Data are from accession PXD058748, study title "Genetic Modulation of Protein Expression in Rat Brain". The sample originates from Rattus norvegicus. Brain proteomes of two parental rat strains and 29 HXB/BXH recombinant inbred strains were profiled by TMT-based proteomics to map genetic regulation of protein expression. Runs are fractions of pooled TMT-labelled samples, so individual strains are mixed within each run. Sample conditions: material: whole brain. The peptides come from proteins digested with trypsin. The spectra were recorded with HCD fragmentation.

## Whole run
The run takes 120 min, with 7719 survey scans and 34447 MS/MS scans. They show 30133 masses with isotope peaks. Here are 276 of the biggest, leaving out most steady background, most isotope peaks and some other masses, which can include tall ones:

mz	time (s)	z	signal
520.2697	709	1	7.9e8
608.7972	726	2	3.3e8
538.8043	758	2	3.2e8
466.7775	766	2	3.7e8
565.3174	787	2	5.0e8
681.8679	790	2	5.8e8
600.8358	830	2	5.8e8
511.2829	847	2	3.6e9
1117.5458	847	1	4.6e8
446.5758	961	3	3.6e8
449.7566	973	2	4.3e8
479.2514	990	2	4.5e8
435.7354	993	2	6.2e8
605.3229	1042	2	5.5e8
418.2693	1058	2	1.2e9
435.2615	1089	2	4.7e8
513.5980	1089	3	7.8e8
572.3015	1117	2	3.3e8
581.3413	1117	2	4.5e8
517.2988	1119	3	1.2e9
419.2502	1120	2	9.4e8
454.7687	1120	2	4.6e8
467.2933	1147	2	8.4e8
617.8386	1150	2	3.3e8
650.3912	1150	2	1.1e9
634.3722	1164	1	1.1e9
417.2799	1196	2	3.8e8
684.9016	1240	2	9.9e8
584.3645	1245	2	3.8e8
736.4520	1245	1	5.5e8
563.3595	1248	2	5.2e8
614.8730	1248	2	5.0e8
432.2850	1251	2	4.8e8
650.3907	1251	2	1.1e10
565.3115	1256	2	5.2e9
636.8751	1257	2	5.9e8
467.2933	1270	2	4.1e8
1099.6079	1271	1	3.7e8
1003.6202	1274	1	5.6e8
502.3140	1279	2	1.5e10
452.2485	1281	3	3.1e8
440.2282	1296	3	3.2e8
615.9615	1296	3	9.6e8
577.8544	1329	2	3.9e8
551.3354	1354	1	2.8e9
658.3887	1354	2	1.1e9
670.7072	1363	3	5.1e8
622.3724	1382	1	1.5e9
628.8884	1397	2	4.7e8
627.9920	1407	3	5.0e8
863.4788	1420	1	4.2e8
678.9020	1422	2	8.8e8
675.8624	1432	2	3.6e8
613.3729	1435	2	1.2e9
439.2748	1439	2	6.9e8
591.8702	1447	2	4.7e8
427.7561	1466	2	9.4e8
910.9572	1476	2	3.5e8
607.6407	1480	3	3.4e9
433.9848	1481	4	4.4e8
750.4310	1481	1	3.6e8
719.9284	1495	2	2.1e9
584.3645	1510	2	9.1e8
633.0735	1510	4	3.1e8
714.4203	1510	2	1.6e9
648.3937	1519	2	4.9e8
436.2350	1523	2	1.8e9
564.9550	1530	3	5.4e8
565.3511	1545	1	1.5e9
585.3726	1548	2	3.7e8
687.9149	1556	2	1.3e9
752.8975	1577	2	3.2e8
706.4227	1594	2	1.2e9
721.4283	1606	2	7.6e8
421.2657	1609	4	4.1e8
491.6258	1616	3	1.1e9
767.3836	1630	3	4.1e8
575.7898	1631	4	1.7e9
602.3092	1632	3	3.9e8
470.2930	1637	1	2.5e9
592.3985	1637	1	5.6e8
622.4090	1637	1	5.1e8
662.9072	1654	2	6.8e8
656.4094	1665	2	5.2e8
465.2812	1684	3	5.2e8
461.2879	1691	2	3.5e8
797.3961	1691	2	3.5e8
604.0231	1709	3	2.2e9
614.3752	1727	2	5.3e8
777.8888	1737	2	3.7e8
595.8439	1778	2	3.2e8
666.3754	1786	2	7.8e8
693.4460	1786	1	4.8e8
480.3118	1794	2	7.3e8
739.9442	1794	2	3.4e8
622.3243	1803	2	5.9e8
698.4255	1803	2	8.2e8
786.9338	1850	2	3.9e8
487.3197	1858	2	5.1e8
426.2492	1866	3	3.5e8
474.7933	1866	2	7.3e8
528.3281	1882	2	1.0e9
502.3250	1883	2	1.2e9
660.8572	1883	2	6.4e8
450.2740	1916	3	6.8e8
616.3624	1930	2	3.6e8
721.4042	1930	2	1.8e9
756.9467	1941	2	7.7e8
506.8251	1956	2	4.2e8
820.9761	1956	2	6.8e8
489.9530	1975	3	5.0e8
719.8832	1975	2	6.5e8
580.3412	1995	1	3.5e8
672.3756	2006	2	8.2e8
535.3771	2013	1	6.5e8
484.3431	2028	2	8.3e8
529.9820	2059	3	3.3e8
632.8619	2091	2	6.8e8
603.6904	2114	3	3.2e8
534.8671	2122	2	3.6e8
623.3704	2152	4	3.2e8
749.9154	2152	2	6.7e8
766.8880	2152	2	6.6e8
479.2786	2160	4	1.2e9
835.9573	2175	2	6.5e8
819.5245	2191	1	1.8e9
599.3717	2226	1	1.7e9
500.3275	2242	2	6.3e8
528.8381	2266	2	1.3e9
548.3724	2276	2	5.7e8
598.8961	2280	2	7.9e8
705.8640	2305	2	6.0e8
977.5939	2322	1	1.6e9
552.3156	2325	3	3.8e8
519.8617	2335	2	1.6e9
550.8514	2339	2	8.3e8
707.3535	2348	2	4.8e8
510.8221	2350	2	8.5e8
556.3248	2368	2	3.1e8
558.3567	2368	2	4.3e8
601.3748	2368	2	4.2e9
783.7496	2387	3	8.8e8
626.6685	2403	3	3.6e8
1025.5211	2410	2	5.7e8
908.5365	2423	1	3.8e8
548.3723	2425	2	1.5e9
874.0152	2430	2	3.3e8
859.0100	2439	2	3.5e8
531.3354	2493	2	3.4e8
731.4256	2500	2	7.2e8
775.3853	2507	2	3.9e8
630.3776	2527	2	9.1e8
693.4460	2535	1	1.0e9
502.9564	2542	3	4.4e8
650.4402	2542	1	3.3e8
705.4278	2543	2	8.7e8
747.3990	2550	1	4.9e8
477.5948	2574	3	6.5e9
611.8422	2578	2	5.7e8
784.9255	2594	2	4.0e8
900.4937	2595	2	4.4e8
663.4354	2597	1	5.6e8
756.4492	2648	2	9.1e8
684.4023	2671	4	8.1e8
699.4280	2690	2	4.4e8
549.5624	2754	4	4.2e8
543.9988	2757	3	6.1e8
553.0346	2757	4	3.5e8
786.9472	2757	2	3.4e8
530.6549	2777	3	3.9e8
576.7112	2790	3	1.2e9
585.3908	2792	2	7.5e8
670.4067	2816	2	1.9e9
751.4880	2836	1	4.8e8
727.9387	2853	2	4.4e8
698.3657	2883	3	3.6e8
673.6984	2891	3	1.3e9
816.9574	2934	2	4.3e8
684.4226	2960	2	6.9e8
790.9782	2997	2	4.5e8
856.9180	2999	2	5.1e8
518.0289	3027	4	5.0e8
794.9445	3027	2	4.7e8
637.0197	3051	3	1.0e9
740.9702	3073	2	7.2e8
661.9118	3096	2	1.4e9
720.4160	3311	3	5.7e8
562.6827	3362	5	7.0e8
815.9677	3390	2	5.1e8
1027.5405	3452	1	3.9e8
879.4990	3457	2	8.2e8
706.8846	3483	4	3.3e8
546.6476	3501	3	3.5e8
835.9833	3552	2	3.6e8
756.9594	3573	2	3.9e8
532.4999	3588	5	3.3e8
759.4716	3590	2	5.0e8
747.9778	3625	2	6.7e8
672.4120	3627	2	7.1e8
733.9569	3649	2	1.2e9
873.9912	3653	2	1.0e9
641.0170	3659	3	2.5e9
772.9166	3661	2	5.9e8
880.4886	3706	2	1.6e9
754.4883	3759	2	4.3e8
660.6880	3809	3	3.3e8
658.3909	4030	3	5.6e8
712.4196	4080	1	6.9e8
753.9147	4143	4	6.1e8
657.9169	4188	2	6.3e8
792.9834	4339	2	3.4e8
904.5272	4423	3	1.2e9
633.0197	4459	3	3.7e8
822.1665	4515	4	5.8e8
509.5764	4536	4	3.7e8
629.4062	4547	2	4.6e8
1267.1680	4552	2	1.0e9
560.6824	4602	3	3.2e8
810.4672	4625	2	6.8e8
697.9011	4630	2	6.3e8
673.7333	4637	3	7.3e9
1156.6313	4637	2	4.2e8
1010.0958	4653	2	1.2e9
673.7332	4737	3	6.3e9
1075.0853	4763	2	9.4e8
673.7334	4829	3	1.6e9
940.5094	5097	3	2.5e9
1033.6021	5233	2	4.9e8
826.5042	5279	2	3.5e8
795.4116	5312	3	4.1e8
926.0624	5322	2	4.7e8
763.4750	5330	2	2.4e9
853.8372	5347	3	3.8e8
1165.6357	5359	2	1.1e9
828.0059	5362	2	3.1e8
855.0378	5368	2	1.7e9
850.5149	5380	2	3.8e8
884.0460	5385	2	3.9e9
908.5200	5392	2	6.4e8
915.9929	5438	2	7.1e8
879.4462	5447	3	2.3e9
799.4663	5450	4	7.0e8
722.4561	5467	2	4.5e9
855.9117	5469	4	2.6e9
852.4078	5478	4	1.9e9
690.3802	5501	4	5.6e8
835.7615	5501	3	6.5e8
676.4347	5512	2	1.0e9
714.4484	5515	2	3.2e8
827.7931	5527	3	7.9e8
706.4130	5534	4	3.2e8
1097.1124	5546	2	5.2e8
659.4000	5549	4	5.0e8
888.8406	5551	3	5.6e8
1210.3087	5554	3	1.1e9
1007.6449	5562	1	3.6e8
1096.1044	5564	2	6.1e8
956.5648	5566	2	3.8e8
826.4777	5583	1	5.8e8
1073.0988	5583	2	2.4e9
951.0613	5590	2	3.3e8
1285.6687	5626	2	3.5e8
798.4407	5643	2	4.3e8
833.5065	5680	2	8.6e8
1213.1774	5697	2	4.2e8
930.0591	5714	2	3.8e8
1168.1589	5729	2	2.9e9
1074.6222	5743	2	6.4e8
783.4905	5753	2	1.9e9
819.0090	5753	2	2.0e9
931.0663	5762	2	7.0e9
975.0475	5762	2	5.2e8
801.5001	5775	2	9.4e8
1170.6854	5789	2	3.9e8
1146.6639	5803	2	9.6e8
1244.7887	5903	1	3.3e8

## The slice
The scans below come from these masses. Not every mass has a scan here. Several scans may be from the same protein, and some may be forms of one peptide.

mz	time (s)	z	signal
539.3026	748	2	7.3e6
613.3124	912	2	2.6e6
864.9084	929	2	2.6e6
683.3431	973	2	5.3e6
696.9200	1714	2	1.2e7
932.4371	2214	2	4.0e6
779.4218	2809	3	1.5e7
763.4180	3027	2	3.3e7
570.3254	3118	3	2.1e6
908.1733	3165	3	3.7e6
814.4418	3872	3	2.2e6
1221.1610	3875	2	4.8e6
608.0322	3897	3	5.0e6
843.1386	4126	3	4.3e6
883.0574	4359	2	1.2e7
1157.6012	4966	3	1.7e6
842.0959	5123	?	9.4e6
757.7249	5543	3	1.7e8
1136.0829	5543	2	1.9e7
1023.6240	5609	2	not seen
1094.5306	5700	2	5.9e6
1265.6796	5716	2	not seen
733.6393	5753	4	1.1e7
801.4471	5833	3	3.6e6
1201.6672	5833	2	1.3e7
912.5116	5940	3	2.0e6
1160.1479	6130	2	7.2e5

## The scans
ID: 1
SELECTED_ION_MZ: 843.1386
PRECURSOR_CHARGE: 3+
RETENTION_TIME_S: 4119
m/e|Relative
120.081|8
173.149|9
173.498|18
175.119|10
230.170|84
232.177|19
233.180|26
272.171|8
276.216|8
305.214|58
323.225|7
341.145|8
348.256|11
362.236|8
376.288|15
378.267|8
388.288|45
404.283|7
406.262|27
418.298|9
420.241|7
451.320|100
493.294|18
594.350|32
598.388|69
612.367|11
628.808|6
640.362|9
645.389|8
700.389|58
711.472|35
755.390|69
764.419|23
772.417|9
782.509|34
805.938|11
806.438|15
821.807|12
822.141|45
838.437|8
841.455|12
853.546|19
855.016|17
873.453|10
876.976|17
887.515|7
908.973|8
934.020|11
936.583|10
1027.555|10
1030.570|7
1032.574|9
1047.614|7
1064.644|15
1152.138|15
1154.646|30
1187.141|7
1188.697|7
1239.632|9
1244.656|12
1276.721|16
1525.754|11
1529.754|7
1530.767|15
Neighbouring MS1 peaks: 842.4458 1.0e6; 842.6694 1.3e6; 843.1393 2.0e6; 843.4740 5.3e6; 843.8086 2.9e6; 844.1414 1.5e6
Likeliest peptide: [+304.2071]-TSFDK[+304.2071]PDQM[+15.9949]AALFK[+304.2071]
ID confidence: almost certain, 99%
Protein: Nck-associated protein 1 (Nckap1, P55161)
Labelled peaks: 120.081: Imm-F; 305.214: tag ion; 341.145: internal-PDQ; 378.267: a1; 406.262: b1; 451.320: y1; 493.294: b2; 594.350: b5++; 598.388: y2; 612.367: a3; 640.362: b3; 645.389: internal-DK[+304.2071]P; 700.389: b7++; 711.472: y3; 755.390: b4; 764.419: b8++; 782.509: y4; 821.807: parent-CH4SO+++; 853.546: y5; 873.453: b10++; 908.973: b11++; 936.583: y6-CH4SO; 1064.644: y7-CH4SO; 1276.721: y9-CH4SO

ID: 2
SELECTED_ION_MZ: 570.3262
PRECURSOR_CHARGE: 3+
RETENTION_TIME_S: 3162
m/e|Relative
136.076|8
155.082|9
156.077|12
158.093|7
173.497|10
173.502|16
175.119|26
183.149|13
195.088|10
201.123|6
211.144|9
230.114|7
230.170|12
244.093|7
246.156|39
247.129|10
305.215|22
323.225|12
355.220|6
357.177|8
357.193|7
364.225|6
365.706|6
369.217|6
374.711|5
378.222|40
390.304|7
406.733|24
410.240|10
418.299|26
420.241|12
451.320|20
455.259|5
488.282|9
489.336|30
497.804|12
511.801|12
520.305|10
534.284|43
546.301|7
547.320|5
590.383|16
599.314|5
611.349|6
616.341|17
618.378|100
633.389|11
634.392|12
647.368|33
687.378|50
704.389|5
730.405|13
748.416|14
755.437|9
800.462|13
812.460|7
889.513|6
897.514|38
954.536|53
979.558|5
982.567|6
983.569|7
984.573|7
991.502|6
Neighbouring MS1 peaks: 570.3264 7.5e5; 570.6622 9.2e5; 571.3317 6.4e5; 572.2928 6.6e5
Likeliest peptide: [+304.2071]-LAEHGPLAQIEAR
ID confidence: almost certain, 99%
Protein: Hedgehog acyltransferase-like (Hhatl, D4A9P9)
Labelled peaks: 155.082: internal-GP; 158.093: y1-NH3; 175.119: y1; 183.149: internal-PL-CO; 195.088: internal-HG; 211.144: internal-PL; 246.156: y2; 305.215: tag ion; 369.217: b4-H2O++; 378.222: b4++; 390.304: a1; 406.733: b5++; 410.240: internal-PLAQ; 418.299: b1; 455.259: b6++; 488.282: y4; 489.336: b2; 511.801: b7++; 546.301: y10++; 547.320: b8++; 590.383: a3; 599.314: y5-NH3; 611.349: b9++; 616.341: y5; 618.378: b3; 687.378: y6; 755.437: b4; 800.462: y7; 812.460: b5; 897.514: y8; 954.536: y9

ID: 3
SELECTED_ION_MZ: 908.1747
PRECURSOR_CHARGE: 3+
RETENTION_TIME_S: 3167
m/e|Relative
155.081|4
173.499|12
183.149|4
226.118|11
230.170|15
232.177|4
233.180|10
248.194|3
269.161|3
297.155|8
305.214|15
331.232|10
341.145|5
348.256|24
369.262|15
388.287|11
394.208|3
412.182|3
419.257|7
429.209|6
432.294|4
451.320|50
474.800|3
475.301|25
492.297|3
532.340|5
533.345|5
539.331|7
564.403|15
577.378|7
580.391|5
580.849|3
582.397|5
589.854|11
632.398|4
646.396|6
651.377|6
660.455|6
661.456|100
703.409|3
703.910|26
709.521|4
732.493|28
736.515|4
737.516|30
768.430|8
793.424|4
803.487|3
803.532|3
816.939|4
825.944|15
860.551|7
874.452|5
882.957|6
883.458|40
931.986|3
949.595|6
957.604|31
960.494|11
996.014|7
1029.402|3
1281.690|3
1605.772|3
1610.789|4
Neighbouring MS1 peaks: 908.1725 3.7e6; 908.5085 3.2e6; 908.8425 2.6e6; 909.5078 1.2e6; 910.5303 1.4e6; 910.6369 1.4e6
Likeliest peptide: [+304.2071]-K[+304.2071]PDQTLDEDDPGAAPLK[+304.2071]
ID confidence: almost certain, 99%
Protein: Basigin (Bsg, P26453)
Labelled peaks: 155.081: internal-PG; 226.118: internal-PGA; 297.155: internal-PGAA; 305.214: tag ion; 331.232: y3++; 341.145: internal-PDQ; 369.262: b1++; 394.208: internal-PGAAP; 451.320: y1; 475.301: b3++; 539.331: b4++; 564.403: y2; 580.849: b5-H2O++; 589.854: b5++; 646.396: b6++; 661.456: y3; 703.910: b7++; 709.521: a1; 732.493: y4; 737.516: b1; 768.430: b8++; 803.532: y5; 816.939: b9-H2O++; 825.944: b9++; 860.551: y6; 874.452: b10-H2O++; 883.458: b10++; 931.986: b11++; 949.595: b3; 957.604: y7; 960.494: b12++; 996.014: b13++

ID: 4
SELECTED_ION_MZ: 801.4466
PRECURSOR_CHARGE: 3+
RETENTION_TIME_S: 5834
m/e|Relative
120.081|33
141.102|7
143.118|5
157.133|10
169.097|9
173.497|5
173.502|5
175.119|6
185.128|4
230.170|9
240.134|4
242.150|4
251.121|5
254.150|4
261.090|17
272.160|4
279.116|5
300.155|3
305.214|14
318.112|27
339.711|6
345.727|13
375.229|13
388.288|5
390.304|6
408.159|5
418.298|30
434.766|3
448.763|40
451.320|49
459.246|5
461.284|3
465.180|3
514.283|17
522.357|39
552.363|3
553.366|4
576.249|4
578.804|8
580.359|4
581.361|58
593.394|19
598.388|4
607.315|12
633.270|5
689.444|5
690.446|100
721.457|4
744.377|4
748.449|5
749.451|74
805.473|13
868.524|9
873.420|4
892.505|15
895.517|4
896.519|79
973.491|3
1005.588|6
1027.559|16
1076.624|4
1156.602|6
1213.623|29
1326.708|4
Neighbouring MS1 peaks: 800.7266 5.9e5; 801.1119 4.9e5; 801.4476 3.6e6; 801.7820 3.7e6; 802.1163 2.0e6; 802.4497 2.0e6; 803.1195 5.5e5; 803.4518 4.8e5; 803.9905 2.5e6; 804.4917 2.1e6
Likeliest peptide: [+304.2071]-LYPAFMEGIALSDPAAK[+304.2071]
ID confidence: almost certain, 99%
Protein: Active breakpoint cluster region-related protein (Abr, A0A0G2JTR4)
Labelled peaks: 120.081: Imm-F; 141.102: internal-PA-CO; 157.133: internal-IA-CO; 169.097: internal-PA; 185.128: internal-IA; 240.134: internal-PAA; 242.150: internal-GIA; 251.121: internal-FM-CO; 254.150: internal-ALS-H2O; 261.090: internal-ME; 272.160: internal-ALS; 279.116: internal-FM; 300.155: internal-EGI; 305.214: tag ion; 318.112: internal-MEG; 345.727: y4++; 390.304: a1; 408.159: internal-FME; 418.298: b1; 451.320: y1; 465.180: internal-FMEG; 522.357: y2; 553.366: a2; 576.249: internal-PAFME; 581.361: b2; 593.394: y3; 633.270: internal-PAFMEG; 690.446: y4; 721.457: a4; 749.451: b4; 805.473: y5; 868.524: a5; 892.505: y6; 896.519: b5; 1005.588: y7; 1027.559: b6; 1076.624: y8; 1156.602: b7; 1213.623: b8; 1326.708: b9

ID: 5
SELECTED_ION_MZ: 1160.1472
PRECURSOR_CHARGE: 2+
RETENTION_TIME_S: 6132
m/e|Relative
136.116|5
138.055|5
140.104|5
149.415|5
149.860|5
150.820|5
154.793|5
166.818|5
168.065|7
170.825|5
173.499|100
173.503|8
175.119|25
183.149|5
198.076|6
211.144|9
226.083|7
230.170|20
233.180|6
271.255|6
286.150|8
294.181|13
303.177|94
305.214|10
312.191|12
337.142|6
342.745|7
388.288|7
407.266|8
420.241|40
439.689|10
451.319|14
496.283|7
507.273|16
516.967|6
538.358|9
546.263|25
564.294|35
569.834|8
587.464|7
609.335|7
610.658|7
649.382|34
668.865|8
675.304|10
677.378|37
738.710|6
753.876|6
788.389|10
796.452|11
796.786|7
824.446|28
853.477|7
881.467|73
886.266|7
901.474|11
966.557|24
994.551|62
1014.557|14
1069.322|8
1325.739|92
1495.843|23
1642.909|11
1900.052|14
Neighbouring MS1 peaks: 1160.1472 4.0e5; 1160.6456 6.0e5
Likeliest peptide: [+304.2071]-DSGLFGIPLTILLEQDQR
ID confidence: almost certain, 99%
Protein: Rho GTPase-activating protein 18 (Arhgap18, A6JPF6)
Labelled peaks: 175.119: y1; 183.149: internal-IP-CO; 211.144: internal-IP; 286.150: y2-NH3; 294.181: internal-PLT-H2O; 303.177: y2; 305.214: tag ion; 312.191: internal-PLT; 420.241: b1; 507.273: b2; 538.358: internal-PLTIL; 546.263: y4; 564.294: b3; 649.382: a4; 675.304: y5; 677.378: b4; 788.389: y6; 796.452: a5; 824.446: b5; 853.477: a6; 881.467: b6; 901.474: y7; 966.557: a7; 994.551: b7; 1014.557: y8; 1325.739: y11; 1495.843: y13; 1642.909: y14; 1900.052: y17

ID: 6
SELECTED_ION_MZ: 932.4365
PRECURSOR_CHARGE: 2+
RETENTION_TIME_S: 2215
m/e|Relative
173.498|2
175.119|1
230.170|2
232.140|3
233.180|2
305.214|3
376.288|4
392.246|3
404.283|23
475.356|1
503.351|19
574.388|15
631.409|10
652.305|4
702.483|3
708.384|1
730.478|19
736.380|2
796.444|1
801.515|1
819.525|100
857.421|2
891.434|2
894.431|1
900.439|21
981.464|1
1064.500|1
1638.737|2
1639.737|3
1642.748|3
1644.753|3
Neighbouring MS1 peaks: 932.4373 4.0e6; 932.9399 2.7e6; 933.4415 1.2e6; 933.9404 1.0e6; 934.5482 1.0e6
Likeliest peptide: [+304.2071]-SQSEM[+15.9949]SLEGFSEGR
ID confidence: highly likely, 90%
Protein: Diacylglycerol lipase-alpha (Dagla, Q5YLM1)
Labelled peaks: 175.119: y1; 232.140: y2; 305.214: tag ion; 392.246: b1; 652.305: y6; 708.384: a4; 736.380: b4; 894.431: y8; 900.439: parent-CH4SO++; 981.464: y9; 1064.500: y10-CH4SO

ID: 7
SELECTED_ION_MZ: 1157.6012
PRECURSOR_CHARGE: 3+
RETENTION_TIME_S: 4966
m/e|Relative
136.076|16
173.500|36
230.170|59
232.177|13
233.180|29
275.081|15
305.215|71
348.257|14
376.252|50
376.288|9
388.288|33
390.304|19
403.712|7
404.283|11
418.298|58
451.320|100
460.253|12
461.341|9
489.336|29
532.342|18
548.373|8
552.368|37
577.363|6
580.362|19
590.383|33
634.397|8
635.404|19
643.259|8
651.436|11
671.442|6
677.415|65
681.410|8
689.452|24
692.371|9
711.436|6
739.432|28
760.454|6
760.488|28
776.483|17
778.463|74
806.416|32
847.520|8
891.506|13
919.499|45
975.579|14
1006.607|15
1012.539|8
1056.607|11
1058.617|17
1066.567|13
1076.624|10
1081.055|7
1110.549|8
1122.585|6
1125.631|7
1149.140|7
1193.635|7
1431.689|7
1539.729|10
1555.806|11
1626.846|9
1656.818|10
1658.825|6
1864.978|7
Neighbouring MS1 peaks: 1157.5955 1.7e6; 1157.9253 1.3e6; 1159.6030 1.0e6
Likeliest peptide: [+304.2071]-INC[+57.0215]NIFSYDYSGYGASSGK[+304.2071]PTEK[+304.2071]
ID confidence: highly likely, 90%
Protein: Alpha/beta hydrolase domain-containing protein 17B (Abhd17b, Q6AY17)
Labelled peaks: 136.076: Imm-Y; 305.215: tag ion; 390.304: a1; 418.298: b1; 451.320: y1; 532.342: b2; 577.363: internal-SGK[+304.2071]; 580.362: y2; 634.397: y6++; 681.410: y3; 692.371: b3; 760.454: y4-H2O; 778.463: y4; 806.416: b4; 891.506: a5; 919.499: b5; 1066.567: b6; 1431.689: b9

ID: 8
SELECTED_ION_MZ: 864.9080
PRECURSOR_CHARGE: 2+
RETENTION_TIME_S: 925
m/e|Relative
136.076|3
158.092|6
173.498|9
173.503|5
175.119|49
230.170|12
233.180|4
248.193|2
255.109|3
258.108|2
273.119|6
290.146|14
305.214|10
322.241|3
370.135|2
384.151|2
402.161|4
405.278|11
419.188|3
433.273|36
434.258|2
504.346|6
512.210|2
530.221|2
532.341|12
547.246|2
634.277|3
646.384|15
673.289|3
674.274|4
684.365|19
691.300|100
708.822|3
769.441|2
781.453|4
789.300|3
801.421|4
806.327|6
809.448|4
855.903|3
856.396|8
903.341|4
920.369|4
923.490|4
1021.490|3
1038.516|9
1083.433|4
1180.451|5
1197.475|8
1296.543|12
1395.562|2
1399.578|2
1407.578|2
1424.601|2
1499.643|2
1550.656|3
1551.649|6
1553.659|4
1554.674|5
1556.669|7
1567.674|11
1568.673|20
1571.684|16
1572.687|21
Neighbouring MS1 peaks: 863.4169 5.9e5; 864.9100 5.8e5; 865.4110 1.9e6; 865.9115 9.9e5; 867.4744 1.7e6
Likeliest peptide: [+304.2071]-QVNYNDGSQEDR
ID confidence: almost certain, 99%
Protein: Chromodomain-helicase-DNA-binding protein 4 (Chd4, E9PU01)
Labelled peaks: 136.076: Imm-Y; 158.092: y1-NH3; 175.119: y1; 258.108: internal-QE; 273.119: y2-NH3; 290.146: y2; 305.214: tag ion; 402.161: y3-NH3; 405.278: a1; 419.188: y3; 433.273: b1; 504.346: a2; 530.221: y4-NH3; 532.341: b2; 547.246: y4; 634.277: y5; 646.384: b3; 673.289: y6-H2O; 674.274: y6-NH3; 691.300: y6; 781.453: a4; 789.300: y7-NH3; 806.327: y7; 809.448: b4; 855.903: parent-H2O++; 856.396: parent-NH3++; 903.341: y8-NH3; 920.369: y8; 923.490: b5; 1021.490: b6-NH3; 1038.516: b6; 1083.433: y9; 1180.451: y10-NH3; 1197.475: y10; 1296.543: y11

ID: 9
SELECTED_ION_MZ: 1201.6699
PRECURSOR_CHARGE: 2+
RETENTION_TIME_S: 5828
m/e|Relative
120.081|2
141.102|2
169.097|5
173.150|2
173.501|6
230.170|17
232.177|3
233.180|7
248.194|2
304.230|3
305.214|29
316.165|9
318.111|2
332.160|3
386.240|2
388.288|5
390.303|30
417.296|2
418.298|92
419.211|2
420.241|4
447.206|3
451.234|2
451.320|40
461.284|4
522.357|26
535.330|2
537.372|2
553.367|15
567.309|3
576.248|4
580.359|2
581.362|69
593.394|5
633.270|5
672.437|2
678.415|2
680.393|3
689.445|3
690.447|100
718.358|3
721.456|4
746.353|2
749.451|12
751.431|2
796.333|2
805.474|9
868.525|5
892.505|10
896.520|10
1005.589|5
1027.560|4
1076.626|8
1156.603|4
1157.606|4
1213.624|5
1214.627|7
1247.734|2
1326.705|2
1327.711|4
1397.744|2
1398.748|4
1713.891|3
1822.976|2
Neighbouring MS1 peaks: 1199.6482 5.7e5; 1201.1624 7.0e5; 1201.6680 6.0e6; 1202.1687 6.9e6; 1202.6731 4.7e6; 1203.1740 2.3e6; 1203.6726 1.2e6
Same neutral mass as scan 4, in a different charge state and at about the same time. Recurring here: that scan's y1, y2, y3, y4, y5, y6, y7 and y8.
Likeliest peptide: [+304.2071]-LYPAFMEGIALSDPAAK[+304.2071]
ID confidence: almost certain, 99%
Protein: Active breakpoint cluster region-related protein (Abr, A0A0G2JTR4)
Labelled peaks: 120.081: Imm-F; 141.102: internal-PA-CO; 169.097: internal-PA; 305.214: tag ion; 316.165: internal-PAF; 318.111: internal-MEG; 332.160: internal-YPA; 390.303: a1; 418.298: b1; 447.206: internal-PAFM; 451.320: y1; 522.357: y2; 553.367: a2; 576.248: internal-PAFME; 581.362: b2; 593.394: y3; 633.270: internal-PAFMEG; 672.437: y4-H2O; 678.415: b3; 690.447: y4; 721.456: a4; 749.451: b4; 805.474: y5; 868.525: a5; 892.505: y6; 896.520: b5; 1005.589: y7; 1027.560: b6; 1076.626: y8; 1156.603: b7; 1157.606: b7 iso1; 1213.624: b8; 1326.705: b9; 1397.744: b10

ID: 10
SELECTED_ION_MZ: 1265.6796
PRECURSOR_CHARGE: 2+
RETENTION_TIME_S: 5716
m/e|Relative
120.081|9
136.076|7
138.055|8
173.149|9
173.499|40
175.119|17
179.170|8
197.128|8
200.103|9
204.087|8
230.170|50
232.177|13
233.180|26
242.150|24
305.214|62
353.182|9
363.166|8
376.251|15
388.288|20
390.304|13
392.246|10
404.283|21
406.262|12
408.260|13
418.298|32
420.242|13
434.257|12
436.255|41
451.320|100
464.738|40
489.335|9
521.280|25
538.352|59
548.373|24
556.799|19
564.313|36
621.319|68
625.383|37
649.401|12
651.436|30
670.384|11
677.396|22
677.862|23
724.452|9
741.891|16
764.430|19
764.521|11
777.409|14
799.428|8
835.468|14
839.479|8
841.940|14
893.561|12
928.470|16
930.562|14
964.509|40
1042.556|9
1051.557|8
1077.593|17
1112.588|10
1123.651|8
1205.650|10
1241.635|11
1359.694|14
Likeliest peptide: [+304.2071]-MQLSAELQSDTEEILSK[+304.2071]
ID confidence: almost certain, 99%
Protein: U5 small nuclear ribonucleoprotein 200 kDa helicase (Snrnp200, F1LNJ2)
Labelled peaks: 305.214: tag ion; 408.260: a1; 436.255: b1; 451.320: y1; 538.352: y2; 564.313: b2; 649.401: a3; 651.436: y3; 677.396: b3; 764.430: b4; 764.521: y4; 835.468: b5; 893.561: y5; 964.509: b6; 1077.593: b7; 1123.651: y7; 1205.650: b8

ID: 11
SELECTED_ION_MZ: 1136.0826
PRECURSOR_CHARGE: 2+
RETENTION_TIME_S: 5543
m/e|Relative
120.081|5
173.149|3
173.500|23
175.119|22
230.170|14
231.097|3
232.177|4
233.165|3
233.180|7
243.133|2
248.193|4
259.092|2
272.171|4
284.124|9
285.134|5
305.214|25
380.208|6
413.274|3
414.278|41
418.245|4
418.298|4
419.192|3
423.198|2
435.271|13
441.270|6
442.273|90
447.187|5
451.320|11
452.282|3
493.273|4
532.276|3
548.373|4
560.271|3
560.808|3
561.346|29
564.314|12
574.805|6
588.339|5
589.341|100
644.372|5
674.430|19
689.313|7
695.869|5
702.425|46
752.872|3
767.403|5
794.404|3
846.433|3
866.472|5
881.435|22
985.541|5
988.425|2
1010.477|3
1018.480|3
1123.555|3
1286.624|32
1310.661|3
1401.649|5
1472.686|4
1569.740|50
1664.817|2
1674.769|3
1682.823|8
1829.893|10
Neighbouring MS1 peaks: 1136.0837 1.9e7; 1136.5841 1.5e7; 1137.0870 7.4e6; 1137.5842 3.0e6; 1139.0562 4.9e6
Likeliest peptide: [+304.2071]-HFIPADYLESTEEFIR
ID confidence: almost certain, 99%
Protein: RCG57450 (rCG_57450, A6JH59)
Labelled peaks: 120.081: Imm-F; 175.119: y1; 231.097: internal-TE; 243.133: internal-LE; 259.092: internal-EE; 284.124: internal-PAD; 305.214: tag ion; 414.278: a1; 418.245: y3-NH3; 435.271: y3; 442.273: b1; 447.187: internal-PADY; 560.271: internal-PADYL; 561.346: a2; 564.314: y4; 589.341: b2; 674.430: a3; 689.313: internal-PADYLE; 695.869: b9++; 702.425: b3; 794.404: y6; 881.435: y7; 985.541: b6; 1010.477: y8; 1123.555: y9; 1286.624: y10; 1401.649: y11; 1472.686: y12; 1569.740: y13; 1664.817: y14-H2O; 1682.823: y14; 1829.893: y15
Apparently also in the isolation window: [+304.2071]-FWEVISDEHGIDPTGTYHGDSDLQLDR (3+, m/z 1136.21): 644.372: y5; 767.403: b3; 846.433: y7; 866.472: b4; 1018.480: y9; 1310.661: b8; 1674.769: y15

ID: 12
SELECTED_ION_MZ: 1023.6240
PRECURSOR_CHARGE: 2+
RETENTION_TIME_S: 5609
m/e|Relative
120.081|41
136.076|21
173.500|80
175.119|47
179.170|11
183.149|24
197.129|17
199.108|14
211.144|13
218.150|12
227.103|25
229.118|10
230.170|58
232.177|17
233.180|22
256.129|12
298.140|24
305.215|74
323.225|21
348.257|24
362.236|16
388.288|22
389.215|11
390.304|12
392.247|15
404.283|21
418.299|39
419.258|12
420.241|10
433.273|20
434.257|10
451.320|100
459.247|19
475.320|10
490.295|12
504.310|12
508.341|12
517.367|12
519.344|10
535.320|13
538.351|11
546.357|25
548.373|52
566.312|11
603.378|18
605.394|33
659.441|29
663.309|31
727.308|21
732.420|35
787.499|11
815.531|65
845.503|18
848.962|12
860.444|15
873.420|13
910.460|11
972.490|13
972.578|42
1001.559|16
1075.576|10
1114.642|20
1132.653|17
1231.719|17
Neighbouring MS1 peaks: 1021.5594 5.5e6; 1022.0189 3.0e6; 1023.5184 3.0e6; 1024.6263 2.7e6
Likeliest peptide: [+304.2071]-GQLEISSLVPLGPK[+304.2071]
ID confidence: almost certain, 99%
Protein: Rho guanine nucleotide exchange factor 10-like protein (Arhgef10l, M0RBM9)
Labelled peaks: 305.215: tag ion; 362.236: b1; 451.320: y1; 490.295: b2; 548.373: y2; 603.378: b3; 605.394: y3; 732.420: b4; 815.531: y5; 845.503: b5; 1001.559: b7-H2O; 1114.642: b8-H2O; 1132.653: b8; 1231.719: b9

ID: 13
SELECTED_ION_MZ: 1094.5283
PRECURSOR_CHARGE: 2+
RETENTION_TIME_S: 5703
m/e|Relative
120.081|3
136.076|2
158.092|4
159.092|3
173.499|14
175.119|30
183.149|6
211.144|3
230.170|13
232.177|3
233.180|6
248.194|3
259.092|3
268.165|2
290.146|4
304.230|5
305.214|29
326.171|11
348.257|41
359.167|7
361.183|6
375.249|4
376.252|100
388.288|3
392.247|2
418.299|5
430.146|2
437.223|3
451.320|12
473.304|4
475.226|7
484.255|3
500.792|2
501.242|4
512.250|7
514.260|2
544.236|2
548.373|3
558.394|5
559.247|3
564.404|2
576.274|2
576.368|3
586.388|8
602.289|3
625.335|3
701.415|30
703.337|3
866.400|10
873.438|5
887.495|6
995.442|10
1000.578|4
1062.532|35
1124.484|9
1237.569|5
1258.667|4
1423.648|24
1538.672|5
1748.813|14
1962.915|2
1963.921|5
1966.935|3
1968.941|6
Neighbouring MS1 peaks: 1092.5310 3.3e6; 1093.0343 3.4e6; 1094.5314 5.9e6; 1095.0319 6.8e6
Likeliest peptide: [+304.2071]-APIDWIEEYTTGM[+15.9949]ADR
ID confidence: almost certain, 99%
Protein: Alpha-1,3/1,6-mannosyltransferase ALG2 (Alg2, A6KJG8)
Labelled peaks: 136.076: Imm-Y; 158.092: y1-NH3; 159.092: Imm-W; 175.119: y1; 183.149: internal-PI-CO; 211.144: internal-PI; 259.092: internal-EE; 290.146: y2; 305.214: tag ion; 326.171: internal-PID; 348.257: a1; 361.183: y3; 376.252: b1; 473.304: b2; 501.242: y5-CH4SO; 512.250: internal-PIDW; 544.236: internal-DWIE; 558.394: a3; 586.388: b3; 602.289: y6-CH4SO; 625.335: internal-PIDWI; 701.415: b4; 703.337: y7-CH4SO; 866.400: y8-CH4SO; 887.495: b5; 995.442: y9-CH4SO; 1000.578: b6; 1062.532: parent-CH4SO++; 1124.484: y10-CH4SO; 1237.569: y11-CH4SO; 1258.667: b8; 1423.648: y12-CH4SO; 1538.672: y13-CH4SO; 1748.813: y15-CH4SO

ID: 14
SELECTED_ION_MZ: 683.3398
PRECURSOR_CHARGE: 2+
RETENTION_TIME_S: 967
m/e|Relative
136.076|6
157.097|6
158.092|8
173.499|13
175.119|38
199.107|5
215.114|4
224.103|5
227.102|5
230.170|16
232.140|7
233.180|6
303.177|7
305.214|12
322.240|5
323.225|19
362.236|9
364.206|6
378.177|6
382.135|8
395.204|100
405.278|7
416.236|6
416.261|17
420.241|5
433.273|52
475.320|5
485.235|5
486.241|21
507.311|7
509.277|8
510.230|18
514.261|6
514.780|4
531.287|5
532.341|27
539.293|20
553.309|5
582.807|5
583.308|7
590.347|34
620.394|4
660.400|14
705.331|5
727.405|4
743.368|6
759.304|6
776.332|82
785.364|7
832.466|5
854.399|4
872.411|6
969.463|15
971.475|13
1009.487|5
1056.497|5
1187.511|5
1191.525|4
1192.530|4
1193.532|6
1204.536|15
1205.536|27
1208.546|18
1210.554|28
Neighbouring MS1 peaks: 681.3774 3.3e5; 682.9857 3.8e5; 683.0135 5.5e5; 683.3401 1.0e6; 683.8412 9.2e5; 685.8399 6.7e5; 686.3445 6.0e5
Likeliest peptide: [+304.2071]-GLDHEDYGR
ID confidence: almost certain, 99%
Protein: Tight junction protein 2 (Tjp2, A0ABK0LFN1)
Labelled peaks: 136.076: Imm-Y; 158.092: y1-NH3; 175.119: y1; 215.114: y2-NH3; 232.140: y2; 305.214: tag ion; 362.236: b1; 364.206: b4++; 378.177: y3-NH3; 382.135: internal-DHE; 395.204: y3; 475.320: b2; 486.241: b6++; 510.230: y4; 590.347: b3; 727.405: b4; 759.304: y6-NH3; 776.332: y6; 971.475: b6

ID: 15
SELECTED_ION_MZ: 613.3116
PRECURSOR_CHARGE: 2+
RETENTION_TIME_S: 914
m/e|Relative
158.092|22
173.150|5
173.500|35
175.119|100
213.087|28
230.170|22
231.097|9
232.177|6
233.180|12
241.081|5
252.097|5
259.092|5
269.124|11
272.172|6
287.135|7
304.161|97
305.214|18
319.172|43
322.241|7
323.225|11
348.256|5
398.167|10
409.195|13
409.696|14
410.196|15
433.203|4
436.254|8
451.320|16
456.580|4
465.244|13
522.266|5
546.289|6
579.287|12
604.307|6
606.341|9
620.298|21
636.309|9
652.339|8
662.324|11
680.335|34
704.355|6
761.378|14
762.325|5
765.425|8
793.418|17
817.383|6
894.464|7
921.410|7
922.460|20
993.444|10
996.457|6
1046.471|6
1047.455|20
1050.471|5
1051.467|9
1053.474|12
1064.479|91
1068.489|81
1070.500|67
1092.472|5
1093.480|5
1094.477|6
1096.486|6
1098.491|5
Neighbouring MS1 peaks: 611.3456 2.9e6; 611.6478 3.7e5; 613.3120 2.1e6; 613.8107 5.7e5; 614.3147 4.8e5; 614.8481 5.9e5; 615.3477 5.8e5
Likeliest peptide: [+304.2071]-C[+57.0215]GGTLEER
ID confidence: almost certain, 99%
Protein: Splicing factor 3a, subunit 3 (Sf3a3, Q4KLI7)
Labelled peaks: 158.092: y1-NH3; 175.119: y1; 287.135: y2-NH3; 304.161: y2; 305.214: tag ion; 433.203: y3; 465.244: b1; 522.266: b2; 546.289: y4; 579.287: b3; 604.307: parent-H2O++; 652.339: a4; 662.324: b4-H2O; 680.335: b4; 704.355: y6; 761.378: y7; 765.425: a5; 793.418: b5; 894.464: a6; 922.460: b6

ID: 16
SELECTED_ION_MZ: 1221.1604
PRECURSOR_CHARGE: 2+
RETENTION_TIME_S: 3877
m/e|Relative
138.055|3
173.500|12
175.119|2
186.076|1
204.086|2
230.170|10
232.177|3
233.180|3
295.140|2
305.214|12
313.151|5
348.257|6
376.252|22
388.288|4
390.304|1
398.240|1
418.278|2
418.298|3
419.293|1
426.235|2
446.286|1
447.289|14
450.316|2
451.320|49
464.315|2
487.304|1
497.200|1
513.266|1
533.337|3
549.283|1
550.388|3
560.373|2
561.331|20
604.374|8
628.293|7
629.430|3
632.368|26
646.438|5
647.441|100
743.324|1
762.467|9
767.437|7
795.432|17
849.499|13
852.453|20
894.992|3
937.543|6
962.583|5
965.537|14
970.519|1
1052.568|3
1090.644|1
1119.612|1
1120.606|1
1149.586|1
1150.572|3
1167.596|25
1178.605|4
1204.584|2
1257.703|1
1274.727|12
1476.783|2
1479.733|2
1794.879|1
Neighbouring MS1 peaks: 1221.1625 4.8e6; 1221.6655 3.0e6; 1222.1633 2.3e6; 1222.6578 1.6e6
Likeliest peptide: [+304.2071]-AANAYGISDPSQISDPVK[+304.2071]
ID confidence: almost certain, 99%
Protein: Roundabout guidance receptor 1 (Robo1, A0ABK0M7Y2)
Labelled peaks: 295.140: internal-PSQ-H2O; 305.214: tag ion; 313.151: internal-PSQ; 348.257: a1; 376.252: b1; 419.293: a2; 426.235: internal-PSQI; 447.289: b2; 451.320: y1; 513.266: internal-PSQIS; 533.337: a3; 550.388: y2; 561.331: b3; 604.374: a4; 628.293: internal-PSQISD; 629.430: y3-H2O; 632.368: b4; 647.441: y3; 762.467: y4; 767.437: a5; 795.432: b5; 849.499: y5; 852.453: b6; 937.543: a7; 962.583: y6; 965.537: b7; 1052.568: b8; 1090.644: y7; 1149.586: b9-H2O; 1150.572: b9-NH3; 1167.596: b9; 1257.703: y9-NH3; 1274.727: y9; 1476.783: y11; 1479.733: b12; 1794.879: b15

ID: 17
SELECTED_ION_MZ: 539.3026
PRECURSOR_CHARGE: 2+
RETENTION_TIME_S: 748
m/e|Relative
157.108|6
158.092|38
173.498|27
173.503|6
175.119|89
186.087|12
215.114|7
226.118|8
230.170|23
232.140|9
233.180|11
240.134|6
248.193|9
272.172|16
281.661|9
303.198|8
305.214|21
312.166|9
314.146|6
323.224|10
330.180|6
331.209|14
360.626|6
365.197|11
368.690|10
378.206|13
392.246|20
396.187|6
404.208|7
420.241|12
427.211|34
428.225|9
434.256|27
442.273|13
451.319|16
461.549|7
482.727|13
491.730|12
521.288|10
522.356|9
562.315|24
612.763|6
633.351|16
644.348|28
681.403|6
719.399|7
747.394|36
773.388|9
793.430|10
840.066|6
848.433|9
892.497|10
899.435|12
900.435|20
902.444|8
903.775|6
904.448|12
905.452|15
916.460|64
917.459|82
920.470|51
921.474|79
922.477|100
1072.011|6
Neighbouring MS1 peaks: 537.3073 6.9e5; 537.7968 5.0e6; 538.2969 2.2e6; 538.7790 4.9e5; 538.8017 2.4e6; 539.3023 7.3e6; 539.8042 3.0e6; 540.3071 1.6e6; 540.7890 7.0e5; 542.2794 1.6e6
Likeliest peptide: [+304.2071]-EQANVGR
ID confidence: highly likely, 85%
Protein: Roundabout guidance receptor 1 (Robo1, A0ABK0M7Y2)
Labelled peaks: 157.108: y1-H2O; 158.092: y1-NH3; 175.119: y1; 215.114: y2-NH3; 232.140: y2; 305.214: tag ion; 314.146: internal-QAN; 331.209: y3; 428.225: y4-NH3; 434.256: b1; 562.315: b2; 633.351: b3; 644.348: y6; 719.399: a4; 747.394: b4

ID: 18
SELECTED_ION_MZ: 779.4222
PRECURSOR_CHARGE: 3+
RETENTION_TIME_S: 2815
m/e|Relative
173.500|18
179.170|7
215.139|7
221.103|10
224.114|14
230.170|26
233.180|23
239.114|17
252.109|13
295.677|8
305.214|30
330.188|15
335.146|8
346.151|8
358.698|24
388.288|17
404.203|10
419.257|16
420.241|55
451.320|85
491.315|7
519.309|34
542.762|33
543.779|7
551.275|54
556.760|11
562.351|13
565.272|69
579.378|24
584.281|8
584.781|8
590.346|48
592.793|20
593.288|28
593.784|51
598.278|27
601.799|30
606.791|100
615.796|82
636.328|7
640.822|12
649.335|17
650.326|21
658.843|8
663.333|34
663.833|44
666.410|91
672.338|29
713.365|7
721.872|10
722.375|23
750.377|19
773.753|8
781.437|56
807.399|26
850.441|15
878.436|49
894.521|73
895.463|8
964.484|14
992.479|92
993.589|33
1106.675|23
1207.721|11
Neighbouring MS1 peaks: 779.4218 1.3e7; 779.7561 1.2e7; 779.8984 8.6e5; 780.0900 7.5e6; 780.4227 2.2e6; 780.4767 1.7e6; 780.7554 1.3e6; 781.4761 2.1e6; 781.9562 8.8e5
Likeliest peptide: [+304.2071]-DVAC[+57.0215]GANHTLVLDSQK[+304.2071]
ID confidence: almost certain, 99%
Protein: Protein RCC2 (Rcc2, F1LVV4)
Labelled peaks: 215.139: internal-TL; 221.103: internal-HT-H2O; 224.114: internal-NH-CO; 239.114: internal-HT; 252.109: internal-NH; 305.214: tag ion; 420.241: b1; 451.320: y1; 491.315: a2; 519.309: b2; 556.760: b8-NH3++; 562.351: a3; 565.272: b8++; 579.378: y2; 590.346: b3; 606.791: b9-H2O++; 615.796: b9++; 663.333: b10-H2O++; 663.833: b10-H2O++ iso1; 666.410: y3; 672.338: b10++; 713.365: b11-NH3++; 721.872: b11++; 750.377: b4; 773.753: parent-NH3+++; 781.437: y4; 807.399: b5; 850.441: a6; 878.436: b6; 894.521: y5; 964.484: a7; 992.479: b7; 993.589: y6; 1106.675: y7; 1207.721: y8

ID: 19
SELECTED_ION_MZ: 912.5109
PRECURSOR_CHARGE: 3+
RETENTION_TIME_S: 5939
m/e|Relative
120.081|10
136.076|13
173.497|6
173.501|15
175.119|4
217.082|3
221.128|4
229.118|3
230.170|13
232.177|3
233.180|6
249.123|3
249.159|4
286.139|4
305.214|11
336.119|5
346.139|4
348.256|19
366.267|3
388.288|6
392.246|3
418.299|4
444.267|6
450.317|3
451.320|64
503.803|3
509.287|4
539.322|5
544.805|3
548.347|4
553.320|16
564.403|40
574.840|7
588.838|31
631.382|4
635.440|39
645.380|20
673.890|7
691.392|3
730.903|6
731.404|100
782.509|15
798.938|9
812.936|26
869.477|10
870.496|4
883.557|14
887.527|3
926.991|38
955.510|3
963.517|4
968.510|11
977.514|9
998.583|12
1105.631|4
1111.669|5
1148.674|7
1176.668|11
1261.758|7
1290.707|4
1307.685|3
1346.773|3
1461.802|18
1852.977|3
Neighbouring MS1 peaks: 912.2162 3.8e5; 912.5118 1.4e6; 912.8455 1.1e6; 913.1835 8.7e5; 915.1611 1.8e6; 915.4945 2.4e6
Likeliest peptide: [+304.2071]-SRPLEFAAIGDYLDTFALK[+304.2071]
ID confidence: almost certain, 99%
Protein: Sorting nexin-30 (Snx30, A0A0G2JUF2)
Labelled peaks: 120.081: Imm-F; 136.076: Imm-Y; 217.082: internal-DT; 221.128: internal-TF-CO; 229.118: internal-LD; 249.123: internal-TF; 286.139: internal-IGD; 305.214: tag ion; 336.119: internal-GDY; 392.246: b1; 444.267: b5++; 451.320: y1; 509.287: b6-NH3++; 544.805: b7-NH3++; 548.347: b2; 553.320: b7++; 564.403: y2; 588.838: b8++; 635.440: y3; 645.380: b9++; 673.890: b10++; 731.404: b11++; 782.509: y4; 812.936: b12++; 869.477: b13++; 870.496: b5-NH3; 883.557: y5; 887.527: b5; 926.991: b14++; 968.510: b15-H2O++; 977.514: b15++; 998.583: y6; 1105.631: b7; 1111.669: y7; 1148.674: a8; 1176.668: b8; 1346.773: b10; 1461.802: b11; 1852.977: b14

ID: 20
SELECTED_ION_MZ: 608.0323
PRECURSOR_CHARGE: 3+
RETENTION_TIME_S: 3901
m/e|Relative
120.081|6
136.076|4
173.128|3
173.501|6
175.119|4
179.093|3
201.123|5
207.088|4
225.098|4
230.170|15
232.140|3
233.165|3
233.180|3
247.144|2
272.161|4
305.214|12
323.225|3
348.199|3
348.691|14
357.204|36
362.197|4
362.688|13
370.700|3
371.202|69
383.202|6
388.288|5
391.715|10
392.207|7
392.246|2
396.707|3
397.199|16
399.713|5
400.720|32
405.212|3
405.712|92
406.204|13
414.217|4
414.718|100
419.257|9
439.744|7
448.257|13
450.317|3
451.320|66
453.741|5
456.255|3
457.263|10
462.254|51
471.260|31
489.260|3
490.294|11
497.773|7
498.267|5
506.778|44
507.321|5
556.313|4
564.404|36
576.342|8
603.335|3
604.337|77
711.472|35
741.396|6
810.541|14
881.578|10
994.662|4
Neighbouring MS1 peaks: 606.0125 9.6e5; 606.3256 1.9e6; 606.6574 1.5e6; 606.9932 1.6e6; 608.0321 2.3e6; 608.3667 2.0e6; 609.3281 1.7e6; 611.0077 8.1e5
Likeliest peptide: [+304.2071]-NANHSLAVFIK[+304.2071]
ID confidence: almost certain, 99%
Protein: Dedicator of cytokinesis 9 (Dock9, F1LSM8)
Labelled peaks: 120.081: Imm-F; 173.128: internal-SL-CO; 201.123: internal-SL; 207.088: internal-HS-H2O; 225.098: internal-HS; 247.144: internal-VF; 272.161: internal-SLA; 305.214: tag ion; 362.197: b4-H2O++; 362.688: b4-NH3++; 371.202: b4++; 405.712: b5-H2O++; 406.204: b5-NH3++; 414.718: b5++; 419.257: b1; 451.320: y1; 462.254: b6-H2O++; 471.260: b6++; 490.294: b2; 497.773: b7-H2O++; 498.267: b7-NH3++; 506.778: b7++; 556.313: b8++; 564.404: y2; 576.342: a3; 604.337: b3; 711.472: y3; 741.396: b4; 810.541: y4; 881.578: y5; 994.662: y6

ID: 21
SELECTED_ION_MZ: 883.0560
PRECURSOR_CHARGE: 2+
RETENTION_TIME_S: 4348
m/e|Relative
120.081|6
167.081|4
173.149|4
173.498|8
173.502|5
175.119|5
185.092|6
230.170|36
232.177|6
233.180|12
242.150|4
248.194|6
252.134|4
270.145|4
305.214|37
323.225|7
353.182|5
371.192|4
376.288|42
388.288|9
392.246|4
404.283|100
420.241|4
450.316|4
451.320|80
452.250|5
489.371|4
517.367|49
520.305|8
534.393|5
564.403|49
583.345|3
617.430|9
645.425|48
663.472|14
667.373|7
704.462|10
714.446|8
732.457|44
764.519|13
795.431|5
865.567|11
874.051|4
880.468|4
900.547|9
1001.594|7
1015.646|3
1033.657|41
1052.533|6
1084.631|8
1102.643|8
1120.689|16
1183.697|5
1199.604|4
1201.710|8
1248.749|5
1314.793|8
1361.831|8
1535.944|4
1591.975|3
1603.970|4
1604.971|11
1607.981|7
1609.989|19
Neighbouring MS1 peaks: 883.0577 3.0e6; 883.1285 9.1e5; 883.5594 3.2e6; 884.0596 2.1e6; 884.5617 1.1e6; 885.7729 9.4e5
Likeliest peptide: [+304.2071]-VLQSPATTVLK[+304.2071]
ID confidence: almost certain, 99%
Protein: Polyribonucleotide nucleotidyltransferase 1, mitochondrial (Pnpt1, G3V6G7)
Labelled peaks: 167.081: internal-SP-H2O; 185.092: internal-SP; 242.150: internal-LQ; 252.134: internal-PAT-H2O; 270.145: internal-PAT; 305.214: tag ion; 371.192: internal-PATT; 376.288: a1; 404.283: b1; 451.320: y1; 489.371: a2; 517.367: b2; 564.403: y2; 583.345: internal-PATTVL; 617.430: a3; 645.425: b3; 663.472: y3; 704.462: a4; 714.446: b4-H2O; 732.457: b4; 764.519: y4; 865.567: y5; 874.051: parent-H2O++; 900.547: b6; 1001.594: b7; 1015.646: y7-H2O; 1033.657: y7; 1084.631: b8-H2O; 1102.643: b8; 1120.689: y8; 1183.697: b9-H2O; 1201.710: b9; 1248.749: y9; 1314.793: b10; 1361.831: y10

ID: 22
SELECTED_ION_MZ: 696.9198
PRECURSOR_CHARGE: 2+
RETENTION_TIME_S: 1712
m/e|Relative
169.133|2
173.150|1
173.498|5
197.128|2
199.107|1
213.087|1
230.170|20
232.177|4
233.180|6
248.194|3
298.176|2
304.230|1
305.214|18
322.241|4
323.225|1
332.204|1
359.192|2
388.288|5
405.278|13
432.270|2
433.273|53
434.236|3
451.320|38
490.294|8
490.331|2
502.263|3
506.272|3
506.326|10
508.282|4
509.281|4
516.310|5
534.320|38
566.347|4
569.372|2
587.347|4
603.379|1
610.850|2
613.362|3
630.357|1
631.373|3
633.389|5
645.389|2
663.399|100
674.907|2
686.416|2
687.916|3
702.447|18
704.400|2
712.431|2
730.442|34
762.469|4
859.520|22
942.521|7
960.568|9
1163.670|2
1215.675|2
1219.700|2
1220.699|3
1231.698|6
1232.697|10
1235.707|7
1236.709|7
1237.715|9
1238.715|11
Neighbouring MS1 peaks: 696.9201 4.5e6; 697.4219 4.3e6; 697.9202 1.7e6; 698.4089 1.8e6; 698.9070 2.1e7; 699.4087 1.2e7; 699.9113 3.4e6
Likeliest peptide: [+304.2071]-QTPVPDK[+304.2071]
ID confidence: almost certain, 99%
Protein: Kinesin-like protein (Kif3a, A0A8I6AP89)
Labelled peaks: 169.133: internal-PV-CO; 197.128: internal-PV; 199.107: internal-TP; 213.087: internal-PD; 298.176: internal-TPV; 305.214: tag ion; 405.278: a1; 433.273: b1; 451.320: y1; 506.326: a2; 516.310: b2-H2O; 534.320: b2; 566.347: y2; 603.379: a3; 613.362: b3-H2O; 631.373: b3; 645.389: y3-H2O; 663.399: y3; 687.916: parent-H2O++; 702.447: a4; 712.431: b4-H2O; 730.442: b4; 762.469: y4; 859.520: y5; 942.521: b6; 960.568: y6

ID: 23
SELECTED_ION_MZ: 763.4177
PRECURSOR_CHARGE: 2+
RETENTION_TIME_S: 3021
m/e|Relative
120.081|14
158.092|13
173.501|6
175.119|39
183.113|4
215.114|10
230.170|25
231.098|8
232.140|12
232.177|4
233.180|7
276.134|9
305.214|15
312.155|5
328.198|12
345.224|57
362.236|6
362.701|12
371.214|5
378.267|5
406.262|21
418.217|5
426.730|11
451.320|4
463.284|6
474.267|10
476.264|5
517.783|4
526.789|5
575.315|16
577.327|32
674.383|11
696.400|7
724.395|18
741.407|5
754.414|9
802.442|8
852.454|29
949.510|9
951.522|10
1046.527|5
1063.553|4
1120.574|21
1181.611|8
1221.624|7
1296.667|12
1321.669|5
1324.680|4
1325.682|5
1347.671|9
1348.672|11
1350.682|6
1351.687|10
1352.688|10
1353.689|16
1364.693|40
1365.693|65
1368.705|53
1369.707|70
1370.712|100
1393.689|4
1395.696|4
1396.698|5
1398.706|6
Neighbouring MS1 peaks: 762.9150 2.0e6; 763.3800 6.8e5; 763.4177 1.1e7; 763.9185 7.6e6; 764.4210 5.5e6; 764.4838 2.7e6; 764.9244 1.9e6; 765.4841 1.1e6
Likeliest peptide: [+304.2071]-TGNFQVTELGR
ID confidence: almost certain, 99%
Protein: U5 small nuclear ribonucleoprotein 200 kDa helicase (Snrnp200, F1LNJ2)
Labelled peaks: 120.081: Imm-F; 158.092: y1-NH3; 175.119: y1; 215.114: y2-NH3; 232.140: y2; 305.214: tag ion; 328.198: y3-NH3; 345.224: y3; 378.267: a1; 406.262: b1; 463.284: b2; 474.267: y4; 575.315: y5; 577.327: b3; 674.383: y6; 696.400: a4; 724.395: b4; 754.414: parent-H2O++; 802.442: y7; 852.454: b5; 949.510: y8; 951.522: b6; 1046.527: y9-NH3; 1063.553: y9; 1120.574: y10; 1181.611: b8

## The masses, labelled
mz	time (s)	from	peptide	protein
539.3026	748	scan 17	[+304.2071]-EQANVGR	Robo1
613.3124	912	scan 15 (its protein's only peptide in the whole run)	[+304.2071]-C[+57.0215]GGTLEER	Sf3a3 (rests on one peptide)
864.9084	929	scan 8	[+304.2071]-QVNYNDGSQEDR	Chd4
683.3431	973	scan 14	[+304.2071]-GLDHEDYGR	Tjp2
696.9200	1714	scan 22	[+304.2071]-QTPVPDK[+304.2071]	Kif3a
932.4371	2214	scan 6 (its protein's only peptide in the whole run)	[+304.2071]-SQSEM[+15.9949]SLEGFSEGR	Dagla (rests on one peptide)
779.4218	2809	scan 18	[+304.2071]-DVAC[+57.0215]GANHTLVLDSQK[+304.2071]	Rcc2
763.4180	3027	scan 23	[+304.2071]-TGNFQVTELGR	Snrnp200
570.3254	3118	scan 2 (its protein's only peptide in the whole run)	[+304.2071]-LAEHGPLAQIEAR	Hhatl (rests on one peptide)
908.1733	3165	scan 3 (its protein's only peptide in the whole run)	[+304.2071]-K[+304.2071]PDQTLDEDDPGAAPLK[+304.2071]	Bsg (rests on one peptide)
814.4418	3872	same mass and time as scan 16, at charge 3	[+304.2071]-AANAYGISDPSQISDPVK[+304.2071]	Robo1
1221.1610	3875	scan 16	[+304.2071]-AANAYGISDPSQISDPVK[+304.2071]	Robo1
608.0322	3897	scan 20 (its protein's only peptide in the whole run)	[+304.2071]-NANHSLAVFIK[+304.2071]	Dock9 (rests on one peptide)
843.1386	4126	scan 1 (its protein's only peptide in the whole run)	[+304.2071]-TSFDK[+304.2071]PDQM[+15.9949]AALFK[+304.2071]	Nckap1 (rests on one peptide)
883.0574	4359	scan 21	[+304.2071]-VLQSPATTVLK[+304.2071]	Pnpt1
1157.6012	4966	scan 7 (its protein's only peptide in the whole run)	[+304.2071]-INC[+57.0215]NIFSYDYSGYGASSGK[+304.2071]PTEK[+304.2071]	Abhd17b (rests on one peptide)
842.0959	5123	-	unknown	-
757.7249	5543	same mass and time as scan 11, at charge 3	[+304.2071]-HFIPADYLESTEEFIR	RCG57450 (A6JH59)
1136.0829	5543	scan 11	[+304.2071]-HFIPADYLESTEEFIR	RCG57450 (A6JH59)
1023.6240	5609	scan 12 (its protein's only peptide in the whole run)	[+304.2071]-GQLEISSLVPLGPK[+304.2071]	Arhgef10l (rests on one peptide)
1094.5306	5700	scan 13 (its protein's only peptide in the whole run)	[+304.2071]-APIDWIEEYTTGM[+15.9949]ADR	Alg2 (rests on one peptide)
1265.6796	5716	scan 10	[+304.2071]-MQLSAELQSDTEEILSK[+304.2071]	Snrnp200
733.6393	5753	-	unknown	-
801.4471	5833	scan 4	[+304.2071]-LYPAFMEGIALSDPAAK[+304.2071]	Abr
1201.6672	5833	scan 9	[+304.2071]-LYPAFMEGIALSDPAAK[+304.2071]	Abr
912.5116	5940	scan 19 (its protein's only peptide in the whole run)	[+304.2071]-SRPLEFAAIGDYLDTFALK[+304.2071]	Snx30 (rests on one peptide)
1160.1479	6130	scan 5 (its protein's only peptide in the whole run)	[+304.2071]-DSGLFGIPLTILLEQDQR	Arhgap18 (rests on one peptide)

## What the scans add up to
- Scans 10 and 23: 2 peptides of U5 small nuclear ribonucleoprotein 200 kDa helicase (Snrnp200, F1LNJ2). These scans cover residues 976-986 and 1905-1921 of its 2139 residues.
- Scans 16 and 17: 2 peptides of Roundabout guidance receptor 1 (Robo1, A0ABK0M7Y2). These scans cover residues 615-632 and 1597-1603 of its 1630 residues.